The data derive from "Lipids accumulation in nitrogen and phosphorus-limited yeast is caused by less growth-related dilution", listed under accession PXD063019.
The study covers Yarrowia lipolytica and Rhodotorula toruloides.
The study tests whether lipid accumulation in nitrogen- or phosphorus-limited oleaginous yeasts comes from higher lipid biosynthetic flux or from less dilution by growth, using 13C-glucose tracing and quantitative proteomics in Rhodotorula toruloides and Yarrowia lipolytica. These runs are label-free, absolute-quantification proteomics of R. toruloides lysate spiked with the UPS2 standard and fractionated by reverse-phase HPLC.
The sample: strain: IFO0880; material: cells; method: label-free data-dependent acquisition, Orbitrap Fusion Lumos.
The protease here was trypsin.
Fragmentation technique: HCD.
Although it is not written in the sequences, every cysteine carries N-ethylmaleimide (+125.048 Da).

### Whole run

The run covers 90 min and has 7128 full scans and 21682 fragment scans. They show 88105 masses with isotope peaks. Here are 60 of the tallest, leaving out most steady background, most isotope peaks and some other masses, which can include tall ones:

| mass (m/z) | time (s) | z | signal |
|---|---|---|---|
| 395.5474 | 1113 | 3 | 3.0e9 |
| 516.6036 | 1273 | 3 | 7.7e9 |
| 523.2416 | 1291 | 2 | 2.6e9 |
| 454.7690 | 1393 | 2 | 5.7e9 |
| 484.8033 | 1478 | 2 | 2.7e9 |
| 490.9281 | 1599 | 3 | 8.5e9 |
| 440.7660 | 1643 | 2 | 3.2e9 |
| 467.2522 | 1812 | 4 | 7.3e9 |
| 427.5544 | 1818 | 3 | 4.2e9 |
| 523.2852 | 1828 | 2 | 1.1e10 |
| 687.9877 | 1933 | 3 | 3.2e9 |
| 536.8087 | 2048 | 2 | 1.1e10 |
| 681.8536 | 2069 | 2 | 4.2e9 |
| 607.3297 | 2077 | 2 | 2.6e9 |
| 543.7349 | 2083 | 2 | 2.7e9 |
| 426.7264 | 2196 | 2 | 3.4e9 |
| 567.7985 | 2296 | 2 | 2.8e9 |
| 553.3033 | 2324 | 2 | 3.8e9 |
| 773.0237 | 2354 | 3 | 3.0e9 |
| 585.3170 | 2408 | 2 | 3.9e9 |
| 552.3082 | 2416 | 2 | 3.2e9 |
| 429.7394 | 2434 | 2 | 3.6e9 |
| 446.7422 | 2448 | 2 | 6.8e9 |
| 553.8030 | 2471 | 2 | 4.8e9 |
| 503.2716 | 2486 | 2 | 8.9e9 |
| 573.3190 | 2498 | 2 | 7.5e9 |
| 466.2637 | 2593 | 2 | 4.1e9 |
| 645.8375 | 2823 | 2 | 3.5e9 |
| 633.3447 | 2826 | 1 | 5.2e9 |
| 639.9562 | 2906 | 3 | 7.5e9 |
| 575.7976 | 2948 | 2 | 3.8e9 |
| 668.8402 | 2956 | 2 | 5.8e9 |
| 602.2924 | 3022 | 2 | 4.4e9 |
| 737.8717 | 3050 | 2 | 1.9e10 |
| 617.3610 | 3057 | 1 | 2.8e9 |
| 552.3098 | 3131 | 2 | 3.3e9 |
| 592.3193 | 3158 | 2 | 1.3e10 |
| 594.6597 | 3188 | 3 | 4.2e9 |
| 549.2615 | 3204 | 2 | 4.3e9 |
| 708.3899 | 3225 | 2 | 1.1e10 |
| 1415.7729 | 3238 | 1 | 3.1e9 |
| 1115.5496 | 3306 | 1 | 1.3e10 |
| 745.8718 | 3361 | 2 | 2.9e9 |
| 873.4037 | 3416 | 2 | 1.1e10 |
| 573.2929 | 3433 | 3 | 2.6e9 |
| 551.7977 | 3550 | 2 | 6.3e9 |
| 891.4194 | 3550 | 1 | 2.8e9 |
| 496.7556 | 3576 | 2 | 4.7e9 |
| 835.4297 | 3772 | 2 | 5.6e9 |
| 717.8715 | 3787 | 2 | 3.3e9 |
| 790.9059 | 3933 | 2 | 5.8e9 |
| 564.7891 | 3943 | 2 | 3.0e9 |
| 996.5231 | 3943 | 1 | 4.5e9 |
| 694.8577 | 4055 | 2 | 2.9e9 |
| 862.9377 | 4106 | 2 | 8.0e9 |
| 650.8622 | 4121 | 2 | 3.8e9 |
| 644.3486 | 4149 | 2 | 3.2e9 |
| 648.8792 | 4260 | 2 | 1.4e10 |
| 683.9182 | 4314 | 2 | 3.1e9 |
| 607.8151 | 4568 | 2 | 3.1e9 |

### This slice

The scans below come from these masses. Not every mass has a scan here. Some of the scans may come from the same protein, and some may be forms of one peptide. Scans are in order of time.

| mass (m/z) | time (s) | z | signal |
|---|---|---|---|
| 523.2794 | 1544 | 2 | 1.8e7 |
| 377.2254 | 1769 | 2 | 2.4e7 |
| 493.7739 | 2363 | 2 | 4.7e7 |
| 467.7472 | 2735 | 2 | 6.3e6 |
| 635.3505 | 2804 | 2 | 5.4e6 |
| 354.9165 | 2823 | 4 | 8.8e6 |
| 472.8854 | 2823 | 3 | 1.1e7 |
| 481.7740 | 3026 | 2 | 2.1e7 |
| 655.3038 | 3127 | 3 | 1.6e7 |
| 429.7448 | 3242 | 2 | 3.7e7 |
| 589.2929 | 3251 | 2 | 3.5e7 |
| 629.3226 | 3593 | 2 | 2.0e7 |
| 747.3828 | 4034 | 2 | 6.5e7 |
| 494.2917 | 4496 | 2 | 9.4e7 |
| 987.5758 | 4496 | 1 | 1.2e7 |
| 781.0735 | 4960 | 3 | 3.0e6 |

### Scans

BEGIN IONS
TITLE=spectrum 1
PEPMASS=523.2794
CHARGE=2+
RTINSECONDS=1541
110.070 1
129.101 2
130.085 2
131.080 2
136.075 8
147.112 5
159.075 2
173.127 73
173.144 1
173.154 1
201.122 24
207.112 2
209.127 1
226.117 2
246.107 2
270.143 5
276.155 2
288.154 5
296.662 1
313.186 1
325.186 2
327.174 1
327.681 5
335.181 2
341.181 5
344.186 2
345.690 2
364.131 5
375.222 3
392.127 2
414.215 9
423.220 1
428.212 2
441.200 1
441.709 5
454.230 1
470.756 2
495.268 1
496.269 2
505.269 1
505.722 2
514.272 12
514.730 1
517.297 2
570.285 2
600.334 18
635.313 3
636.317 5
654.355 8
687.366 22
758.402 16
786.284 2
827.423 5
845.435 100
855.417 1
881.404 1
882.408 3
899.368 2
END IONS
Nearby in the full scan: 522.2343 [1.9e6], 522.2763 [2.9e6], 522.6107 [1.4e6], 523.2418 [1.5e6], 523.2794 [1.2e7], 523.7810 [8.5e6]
Assigned peaks:
y1 +K 147.112
y2 +E 276.155
y3 +V 375.222
y5 +PQ 600.334
y6 +S 687.366
y6(2+) 344.186
y7 +A 758.402
y8 +S 845.435
y8(2+) 423.220
b2 +SL 201.122
b3 +S 288.154
y1-H2O 129.101
y1-NH3 130.085
y6-H2O(2+) 335.181
y8-H2O 827.423
y8-H2O(2+) 414.215
y9-H2O(2+) 470.756
b3-H2O 270.143
b4-H2O 341.181
b5-H2O 428.212
a2 173.127
precursor-H2O(2+) 514.272
int. SA-CO 131.080
int. SA 159.075
int. PQ 226.117
int. SAS 246.107
int. PQV 325.186
int. PQVE 454.230
Best candidate: SLSASPQVEK [high]
Protein: BY PROTMAP: gi|472583394|gb|EMS21037.1| DASH complex, subunit Spc34 [Rhodosporidium toruloides NP11] gi|647401729|emb|CDR48084.1| RHTO0S16e00936g1_1 [Rhodosporidium toruloides] (FGENESH: predicted gene_2.289, A0A0K3C6G2)
Likely interfering peptide: YCHEQLK (2+, m/z 523.24): b2 392.127, y4 517.297, y5 654.355, b5 786.284, y6 882.408, b6 899.368

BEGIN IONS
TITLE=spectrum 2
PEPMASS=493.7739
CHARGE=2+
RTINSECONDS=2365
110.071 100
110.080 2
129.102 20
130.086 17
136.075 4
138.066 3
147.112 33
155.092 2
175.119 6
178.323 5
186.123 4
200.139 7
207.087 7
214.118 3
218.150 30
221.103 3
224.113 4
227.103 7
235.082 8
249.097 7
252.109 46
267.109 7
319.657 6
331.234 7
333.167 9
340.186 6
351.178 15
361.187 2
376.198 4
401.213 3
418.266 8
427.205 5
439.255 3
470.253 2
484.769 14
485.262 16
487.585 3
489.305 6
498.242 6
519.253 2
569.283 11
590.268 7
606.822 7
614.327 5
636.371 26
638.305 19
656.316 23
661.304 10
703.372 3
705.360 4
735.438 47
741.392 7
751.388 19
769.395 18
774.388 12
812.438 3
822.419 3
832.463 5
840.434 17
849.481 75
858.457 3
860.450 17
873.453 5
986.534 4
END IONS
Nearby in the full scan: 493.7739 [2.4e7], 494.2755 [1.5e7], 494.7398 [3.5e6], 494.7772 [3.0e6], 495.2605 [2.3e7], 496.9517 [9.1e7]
Assigned peaks:
y1 +K 147.112
y2 +A 218.150
y3 +L 331.234
y4 +S 418.266
y5 +A 489.305
y6 +F 636.371
y7 +V 735.438
y8 +N 849.481
b2 +HN 252.109
b3 +V 351.178
b4 +F 498.242
b5 +A 569.283
b6 +S 656.316
b7 +L 769.395
b8 +A 840.434
y1-H2O 129.102
y1-NH3 130.086
y2-H2O 200.139
y8-NH3 832.463
b2-NH3 235.082
b3-H2O 333.167
b6-H2O 638.305
b6-H2O(2+) 319.657
b7-H2O 751.388
b7-H2O(2+) 376.198
b8-H2O 822.419
a2 224.113
a4 470.253
a8 812.438
precursor-H2O(2+) 484.769
precursor-NH3(2+) 485.262
precursor 986.534
int. NV-CO 186.123
int. NV 214.118
int. NVF 361.187
immonium H 110.071
Best candidate: HNVFASLAK [high]
Protein: Ribosome 60S biogenesis N-terminal-domain containing protein (FGENESH: predicted gene_10.291, A0A0K3CKV2)

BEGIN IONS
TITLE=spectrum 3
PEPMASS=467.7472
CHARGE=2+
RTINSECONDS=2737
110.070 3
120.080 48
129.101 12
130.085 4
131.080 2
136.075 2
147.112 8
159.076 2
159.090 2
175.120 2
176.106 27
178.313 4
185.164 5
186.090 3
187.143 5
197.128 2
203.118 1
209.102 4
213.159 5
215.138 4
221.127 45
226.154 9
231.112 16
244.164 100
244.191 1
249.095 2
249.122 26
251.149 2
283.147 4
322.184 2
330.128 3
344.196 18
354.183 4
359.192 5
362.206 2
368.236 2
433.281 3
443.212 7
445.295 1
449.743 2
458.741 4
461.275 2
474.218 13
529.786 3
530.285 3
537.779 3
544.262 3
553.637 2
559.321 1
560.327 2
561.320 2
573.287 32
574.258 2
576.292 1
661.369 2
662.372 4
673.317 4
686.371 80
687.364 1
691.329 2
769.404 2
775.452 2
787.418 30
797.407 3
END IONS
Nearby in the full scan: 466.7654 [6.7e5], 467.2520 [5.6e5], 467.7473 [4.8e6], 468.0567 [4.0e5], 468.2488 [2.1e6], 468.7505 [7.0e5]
Assigned peaks:
y1 +K 147.112
y2 +P 244.164
y3 +D 359.192
y4 +D 474.218
y5 +V 573.287
y6 +L 686.371
y7 +T 787.418
b2 +FT 249.122
b3 +L 362.206
b4 +V 461.275
b6 +DD 691.329
y1-H2O 129.101
y1-NH3 130.085
y2-H2O 226.154
y7-H2O 769.404
b2-H2O 231.112
b3-H2O 344.196
b6-H2O 673.317
a2 221.127
a4 433.281
precursor-H2O(2+) 458.741
int. LV-CO 185.164
int. TL-CO 187.143
int. TL-H2O 197.128
int. LV 213.159
int. TL 215.138
int. VDD 330.128
int. LVDD 443.212
immonium F 120.080
Best candidate: FTLVDDPK [high]
Protein: Isoleucine--tRNA ligase, cytoplasmic (AAT19DRAFT_13446, A0A2T0AEL0)

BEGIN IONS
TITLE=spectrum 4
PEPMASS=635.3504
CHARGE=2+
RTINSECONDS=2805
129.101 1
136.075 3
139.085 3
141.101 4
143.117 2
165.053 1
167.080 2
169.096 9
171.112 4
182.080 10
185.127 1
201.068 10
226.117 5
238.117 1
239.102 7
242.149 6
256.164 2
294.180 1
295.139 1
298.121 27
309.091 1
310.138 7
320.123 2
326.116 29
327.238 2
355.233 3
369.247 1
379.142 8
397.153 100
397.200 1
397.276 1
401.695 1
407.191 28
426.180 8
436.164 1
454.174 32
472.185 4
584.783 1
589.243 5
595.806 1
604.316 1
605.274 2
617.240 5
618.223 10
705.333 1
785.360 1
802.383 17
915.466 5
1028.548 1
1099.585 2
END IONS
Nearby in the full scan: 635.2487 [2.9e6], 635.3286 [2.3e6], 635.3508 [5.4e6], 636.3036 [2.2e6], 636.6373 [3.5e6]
Assigned peaks:
y5 705.333
y6 +P 802.383
y6(2+) 401.695
y7 +L 915.466
y8 +L 1028.548
y9 +A 1099.585
b2 +VA 171.112
b3 +A 242.149
b4 +L 355.233
y1-H2O 129.101
y6-NH3 785.360
a2 143.117
a4 327.238
immonium Y 136.075
Best candidate: VAALLPNQYH[Oxidation]K [very low]
Protein: EF-hand domain-containing protein (FGENESH: predicted gene_5.5, A0A0K3CA19), if the peptide is right

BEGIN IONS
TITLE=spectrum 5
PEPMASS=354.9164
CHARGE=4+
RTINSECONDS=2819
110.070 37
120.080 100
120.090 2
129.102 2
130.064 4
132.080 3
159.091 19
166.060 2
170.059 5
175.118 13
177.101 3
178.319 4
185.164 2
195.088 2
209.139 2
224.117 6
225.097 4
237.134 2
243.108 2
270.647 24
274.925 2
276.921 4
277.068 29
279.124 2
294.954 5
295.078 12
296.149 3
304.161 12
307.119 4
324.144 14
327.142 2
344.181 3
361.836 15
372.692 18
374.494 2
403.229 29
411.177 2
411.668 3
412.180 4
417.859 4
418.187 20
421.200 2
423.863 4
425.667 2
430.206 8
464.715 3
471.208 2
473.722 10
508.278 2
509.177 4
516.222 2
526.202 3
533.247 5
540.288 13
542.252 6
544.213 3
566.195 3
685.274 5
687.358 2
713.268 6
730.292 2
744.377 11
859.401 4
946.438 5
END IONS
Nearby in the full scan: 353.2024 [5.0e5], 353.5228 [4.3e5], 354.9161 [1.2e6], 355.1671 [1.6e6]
Assigned peaks:
y1 +R 175.118
y2 +E 304.161
y3 +V 403.229
y4 +H 540.288
y4(2+) 270.647
y5 +F 687.358
y5(2+) 344.181
y6 +G 744.377
y6(2+) 372.692
y7 +N[Deamidated] 859.401
y7(2+) 430.206
y8 +S 946.438
y8(2+) 473.722
y9(2+) +H 542.252
y9(3+) 361.836
y10(3+) +W 423.863
b3 +FWH 471.208
b6 +SN[Deamidated]G 730.292
y7-H2O(2+) 421.200
y8-H2O(2+) 464.715
y9-H2O(2+) 533.247
b6-NH3 713.268
int. HV-CO 209.139
int. HS 225.097
int. HV 237.134
int. WH-CO 296.149
int. WH 324.144
int. WHS 411.177
int. WHSN[Deamidated] 526.202
immonium H 110.070
immonium F 120.080
immonium W 159.091
Best candidate: FWHSN[Deamidated]GFHVER [high]
Protein: Isoleucine--tRNA ligase, cytoplasmic (AAT19DRAFT_13446, A0A2T0AEL0)

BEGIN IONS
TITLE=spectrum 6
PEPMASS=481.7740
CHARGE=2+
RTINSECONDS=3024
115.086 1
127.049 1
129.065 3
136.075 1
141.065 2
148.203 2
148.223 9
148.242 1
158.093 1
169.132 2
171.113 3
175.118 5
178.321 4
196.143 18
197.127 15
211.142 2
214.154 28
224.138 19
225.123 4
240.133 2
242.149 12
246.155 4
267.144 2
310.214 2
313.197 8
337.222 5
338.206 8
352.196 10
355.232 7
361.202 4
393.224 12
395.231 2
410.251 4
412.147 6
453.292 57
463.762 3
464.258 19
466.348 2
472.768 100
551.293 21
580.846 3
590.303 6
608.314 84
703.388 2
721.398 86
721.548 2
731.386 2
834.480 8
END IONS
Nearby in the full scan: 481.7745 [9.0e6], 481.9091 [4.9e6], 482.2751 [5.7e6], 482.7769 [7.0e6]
Assigned peaks:
y1 +R 175.118
y2 +A 246.155
y3 +F 393.224
y4 +A 464.258
y5 +S 551.293
y6 +G 608.314
y7 +L 721.398
y7(2+) 361.202
y8 +L 834.480
b2 +QL 242.149
b3 +L 355.232
y1-NH3 158.093
y5-H2O(2+) 267.144
y6-H2O 590.303
y7-H2O 703.388
y7-H2O(2+) 352.196
b2-H2O 224.138
b2-NH3 225.123
b3-H2O 337.222
b3-NH3 338.206
b4-NH3 395.231
a2 214.154
precursor-H2O(2+) 472.768
int. LG 171.113
Best candidate: QLLGSAFAR [high]
Protein: Ribosome 60S biogenesis N-terminal-domain containing protein (FGENESH: predicted gene_10.291, A0A0K3CKV2)

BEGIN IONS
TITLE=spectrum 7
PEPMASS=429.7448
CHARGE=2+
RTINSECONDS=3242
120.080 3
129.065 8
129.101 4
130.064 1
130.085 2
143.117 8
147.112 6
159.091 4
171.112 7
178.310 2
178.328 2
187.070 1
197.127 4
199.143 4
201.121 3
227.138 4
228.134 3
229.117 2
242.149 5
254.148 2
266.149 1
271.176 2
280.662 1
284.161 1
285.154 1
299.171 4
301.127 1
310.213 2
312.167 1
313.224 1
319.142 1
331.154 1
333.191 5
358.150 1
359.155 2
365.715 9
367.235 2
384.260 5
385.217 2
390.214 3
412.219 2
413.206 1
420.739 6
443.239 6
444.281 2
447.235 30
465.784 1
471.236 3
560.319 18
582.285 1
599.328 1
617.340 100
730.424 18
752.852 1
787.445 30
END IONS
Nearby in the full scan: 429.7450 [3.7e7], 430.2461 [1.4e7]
Assigned peaks:
y1 +K 147.112
y2 +W 333.191
y3 +G 390.214
y4 +G 447.235
y5 +L 560.319
y5(2+) 280.662
y6 +G 617.340
y7 +L 730.424
y7(2+) 365.715
y8 +G 787.445
b2 +AG 129.065
b3 +L 242.149
b4 +G 299.171
y1-H2O 129.101
y1-NH3 130.085
a4 271.176
precursor-H2O(2+) 420.739
int. GL-CO 143.117
int. GL 171.112
int. GLG 228.134
int. GLGG 285.154
int. GGW 301.127
immonium W 159.091
Best candidate: AGLGLGGWK [high]
Protein: BY PROTMAP: gi|472583394|gb|EMS21037.1| DASH complex, subunit Spc34 [Rhodosporidium toruloides NP11] gi|647401729|emb|CDR48084.1| RHTO0S16e00936g1_1 [Rhodosporidium toruloides] (FGENESH: predicted gene_2.289, A0A0K3C6G2)

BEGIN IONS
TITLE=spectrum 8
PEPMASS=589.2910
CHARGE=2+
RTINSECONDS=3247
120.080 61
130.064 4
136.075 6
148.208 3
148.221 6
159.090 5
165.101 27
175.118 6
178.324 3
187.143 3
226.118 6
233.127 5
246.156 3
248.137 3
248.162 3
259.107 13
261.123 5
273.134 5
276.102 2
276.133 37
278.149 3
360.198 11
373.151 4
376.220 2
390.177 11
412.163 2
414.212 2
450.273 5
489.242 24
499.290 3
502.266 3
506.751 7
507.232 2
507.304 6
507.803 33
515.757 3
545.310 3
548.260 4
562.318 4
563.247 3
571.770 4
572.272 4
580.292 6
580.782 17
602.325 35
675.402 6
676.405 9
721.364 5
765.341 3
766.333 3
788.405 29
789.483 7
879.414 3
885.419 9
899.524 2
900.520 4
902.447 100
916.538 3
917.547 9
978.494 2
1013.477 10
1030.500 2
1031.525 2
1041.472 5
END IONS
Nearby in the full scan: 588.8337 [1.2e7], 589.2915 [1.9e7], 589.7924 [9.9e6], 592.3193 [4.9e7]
Assigned peaks:
y1 +R 175.118
y2 +A 246.156
y3 +N 360.198
y4 +E 489.242
y5 +L 602.325
y6 +W 788.405
y7 +N 902.447
y8 +Q 1030.500
y8(2+) 515.757
b2 +FQ 276.133
b3 +N 390.177
y7-NH3 885.419
y8-NH3 1013.477
y8-H2O(2+) 506.751
b2-NH3 259.107
b3-NH3 373.151
a2 248.137
precursor-NH3(2+) 580.782
int. NWL 414.212
immonium F 120.080
immonium W 159.090
Best candidate: FQNWLENAR [high]
Protein: Isoleucine--tRNA ligase, cytoplasmic (AAT19DRAFT_13446, A0A2T0AEL0)

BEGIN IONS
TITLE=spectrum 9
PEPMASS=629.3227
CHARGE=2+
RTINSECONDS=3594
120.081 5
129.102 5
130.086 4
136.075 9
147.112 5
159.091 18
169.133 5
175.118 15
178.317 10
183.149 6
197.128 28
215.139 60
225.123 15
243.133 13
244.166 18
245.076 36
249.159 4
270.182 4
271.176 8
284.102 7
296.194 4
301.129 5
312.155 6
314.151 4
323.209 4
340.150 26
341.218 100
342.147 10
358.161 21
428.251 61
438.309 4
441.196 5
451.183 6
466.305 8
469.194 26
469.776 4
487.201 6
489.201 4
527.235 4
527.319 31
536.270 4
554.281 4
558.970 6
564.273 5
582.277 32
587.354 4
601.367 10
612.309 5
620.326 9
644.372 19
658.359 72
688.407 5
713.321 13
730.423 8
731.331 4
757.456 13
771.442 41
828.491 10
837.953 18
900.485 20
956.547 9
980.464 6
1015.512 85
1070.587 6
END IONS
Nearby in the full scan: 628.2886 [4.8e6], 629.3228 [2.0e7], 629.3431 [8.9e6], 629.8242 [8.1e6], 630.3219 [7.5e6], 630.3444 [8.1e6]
Assigned peaks:
y1 +K 147.112
y2 +P 244.166
y3 +P 341.218
y4 +S 428.251
y5 +V 527.319
y6 +M 658.359
y7 +L 771.442
y8 +E 900.485
y9 +D 1015.512
b2 +EL 243.133
b3 +D 358.161
b4 +E 487.201
b6 +LM 731.331
y1-H2O 129.102
y1-NH3 130.086
y3-H2O 323.209
b2-H2O 225.123
b3-H2O 340.150
b4-H2O 469.194
b5-H2O 582.277
b6-H2O 713.321
a2 215.139
int. DE 245.076
int. DELM 489.201
Best candidate: ELDELMVSPPK [high]
Protein: Threonine/serine exporter-like N-terminal domain-containing protein (AAT19DRAFT_8591, A0A2T0AHQ1)

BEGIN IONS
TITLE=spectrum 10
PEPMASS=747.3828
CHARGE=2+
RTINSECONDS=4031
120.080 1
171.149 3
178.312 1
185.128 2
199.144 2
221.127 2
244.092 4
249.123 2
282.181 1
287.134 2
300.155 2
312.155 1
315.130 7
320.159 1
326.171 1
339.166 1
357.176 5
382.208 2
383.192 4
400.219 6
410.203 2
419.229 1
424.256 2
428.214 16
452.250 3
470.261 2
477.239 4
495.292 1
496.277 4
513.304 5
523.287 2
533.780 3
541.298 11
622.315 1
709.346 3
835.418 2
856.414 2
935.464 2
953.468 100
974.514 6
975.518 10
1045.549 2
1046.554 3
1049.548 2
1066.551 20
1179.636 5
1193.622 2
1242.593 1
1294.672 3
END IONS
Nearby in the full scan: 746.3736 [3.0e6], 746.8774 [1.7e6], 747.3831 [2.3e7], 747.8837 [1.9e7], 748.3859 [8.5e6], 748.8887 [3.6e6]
Assigned peaks:
y6 622.315
y7 +S 709.346
y8 +F 856.414
y9 +P 953.468
y9(2+) 477.239
y10 +L 1066.551
y10(2+) 533.780
y11 +L 1179.636
b3 +GAD 244.092
b4 +A 315.130
b5 +L 428.214
b6 +L 541.298
y9-H2O 935.464
b5-H2O 410.203
b6-H2O 523.287
a4 287.134
a5 400.219
a6 513.304
int. AL 185.128
int. DAL 300.155
immonium F 120.080
Best candidate: GADALLPFSTSSATR [high]
Protein: Ribosome 60S biogenesis N-terminal-domain containing protein (FGENESH: predicted gene_10.291, A0A0K3CKV2)

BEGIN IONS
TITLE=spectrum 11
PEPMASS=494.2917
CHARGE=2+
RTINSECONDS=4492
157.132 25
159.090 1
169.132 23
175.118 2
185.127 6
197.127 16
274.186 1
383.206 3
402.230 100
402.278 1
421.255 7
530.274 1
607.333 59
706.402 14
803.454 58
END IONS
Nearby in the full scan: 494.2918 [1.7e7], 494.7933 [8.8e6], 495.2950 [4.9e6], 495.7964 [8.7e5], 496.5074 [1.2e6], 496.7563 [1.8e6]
Assigned peaks:
y1 +R 175.118
y2 +V 274.186
y3 +F 421.255
y4 +W 607.333
y5 +V 706.402
y6 +P 803.454
y6(2+) 402.230
b2 +AI 185.127
a2 157.132
int. PV-CO 169.132
int. PV 197.127
int. PVW 383.206
int. PVWF 530.274
immonium W 159.090
Best candidate: AIPVWFVR [high]
Protein: Isoleucine--tRNA ligase, cytoplasmic (AAT19DRAFT_13446, A0A2T0AEL0)

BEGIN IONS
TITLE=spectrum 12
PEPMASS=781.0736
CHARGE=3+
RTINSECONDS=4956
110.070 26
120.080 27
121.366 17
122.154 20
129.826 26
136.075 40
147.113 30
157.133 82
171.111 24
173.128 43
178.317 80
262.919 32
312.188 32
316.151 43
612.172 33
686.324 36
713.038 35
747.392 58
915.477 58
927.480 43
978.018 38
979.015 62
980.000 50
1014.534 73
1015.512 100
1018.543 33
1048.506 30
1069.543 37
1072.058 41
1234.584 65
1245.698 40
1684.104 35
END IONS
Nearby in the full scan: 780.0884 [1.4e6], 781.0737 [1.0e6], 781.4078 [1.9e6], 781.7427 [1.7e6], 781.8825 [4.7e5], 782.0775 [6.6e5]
Assigned peaks:
y1 +K 147.113
y10 1234.584
y11(2+) +H 686.324
y15(2+) 915.477
y16(2+) +E 980.000
y17(2+) +A 1015.512
y18(2+) +L 1072.058
y19(3+) +P 747.392
b3 +TPL 312.188
b18(2+) 1048.506
a2 171.111
immonium H 110.070
immonium F 120.080
immonium Y 136.075
Best candidate: TPLAELVVFHPEQQYLDDVK [fairly high]
Protein: Isoleucine--tRNA ligase, cytoplasmic (AAT19DRAFT_13446, A0A2T0AEL0)

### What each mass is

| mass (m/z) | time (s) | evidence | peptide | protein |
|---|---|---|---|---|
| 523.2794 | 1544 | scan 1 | SLSASPQVEK | BY PROTMAP: gi|472583394|gb|EMS21037.1| DASH complex, subunit Spc34 [Rhodosporidium toruloides NP11] gi|647401729|emb|CDR48084.1| RHTO0S16e00936g1_1 [Rhodosporidium toruloides] (A0A0K3C6G2) |
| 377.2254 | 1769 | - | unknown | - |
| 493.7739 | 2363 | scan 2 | HNVFASLAK | Ribosome 60S biogenesis N-terminal-domain containing protein (A0A0K3CKV2) |
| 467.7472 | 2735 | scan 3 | FTLVDDPK | Isoleucine--tRNA ligase, cytoplasmic (A0A2T0AEL0) |
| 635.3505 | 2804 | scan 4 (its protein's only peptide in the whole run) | VAALLPNQYH[Oxidation]K (only a guess) | EF-hand domain-containing protein (A0A0K3CA19), if the peptide is right (rests on one peptide) |
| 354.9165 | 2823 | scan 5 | FWHSN[Deamidated]GFHVER | Isoleucine--tRNA ligase, cytoplasmic (A0A2T0AEL0) |
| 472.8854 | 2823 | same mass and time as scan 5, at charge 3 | FWHSN[Deamidated]GFHVER | Isoleucine--tRNA ligase, cytoplasmic (A0A2T0AEL0) |
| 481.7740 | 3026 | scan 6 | QLLGSAFAR | Ribosome 60S biogenesis N-terminal-domain containing protein (A0A0K3CKV2) |
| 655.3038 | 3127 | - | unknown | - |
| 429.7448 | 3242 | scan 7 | AGLGLGGWK | BY PROTMAP: gi|472583394|gb|EMS21037.1| DASH complex, subunit Spc34 [Rhodosporidium toruloides NP11] gi|647401729|emb|CDR48084.1| RHTO0S16e00936g1_1 [Rhodosporidium toruloides] (A0A0K3C6G2) |
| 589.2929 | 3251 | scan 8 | FQNWLENAR | Isoleucine--tRNA ligase, cytoplasmic (A0A2T0AEL0) |
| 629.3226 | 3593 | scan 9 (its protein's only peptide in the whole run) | ELDELMVSPPK | Threonine/serine exporter-like N-terminal domain-containing protein (A0A2T0AHQ1) (rests on one peptide) |
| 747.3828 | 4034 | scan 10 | GADALLPFSTSSATR | Ribosome 60S biogenesis N-terminal-domain containing protein (A0A0K3CKV2) |
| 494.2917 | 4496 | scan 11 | AIPVWFVR | Isoleucine--tRNA ligase, cytoplasmic (A0A2T0AEL0) |
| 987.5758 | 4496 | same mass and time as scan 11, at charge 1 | AIPVWFVR | Isoleucine--tRNA ligase, cytoplasmic (A0A2T0AEL0) |
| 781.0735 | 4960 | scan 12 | TPLAELVVFHPEQQYLDDVK | Isoleucine--tRNA ligase, cytoplasmic (A0A2T0AEL0) |

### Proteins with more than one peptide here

- Scans 1 and 7: 2 peptides of BY PROTMAP: gi|472583394|gb|EMS21037.1| DASH complex, subunit Spc34 [Rhodosporidium toruloides NP11] gi|647401729|emb|CDR48084.1| RHTO0S16e00936g1_1 [Rhodosporidium toruloides] (FGENESH: predicted gene_2.289, A0A0K3C6G2). These scans cover residues 268-277 and 414-422 of its 607 residues.
- Scans 2, 6 and 10: 3 peptides of Ribosome 60S biogenesis N-terminal-domain containing protein (FGENESH: predicted gene_10.291, A0A0K3CKV2). These scans cover residues 845-853, 1063-1071 and 1111-1125 of its 1899 residues.
- Scans 3, 5, 8, 11 and 12: 5 peptides of Isoleucine--tRNA ligase, cytoplasmic (AAT19DRAFT_13446, A0A2T0AEL0). These scans cover residues 86-96, 225-232, 432-439, 466-474 and 886-905 of its 1117 residues.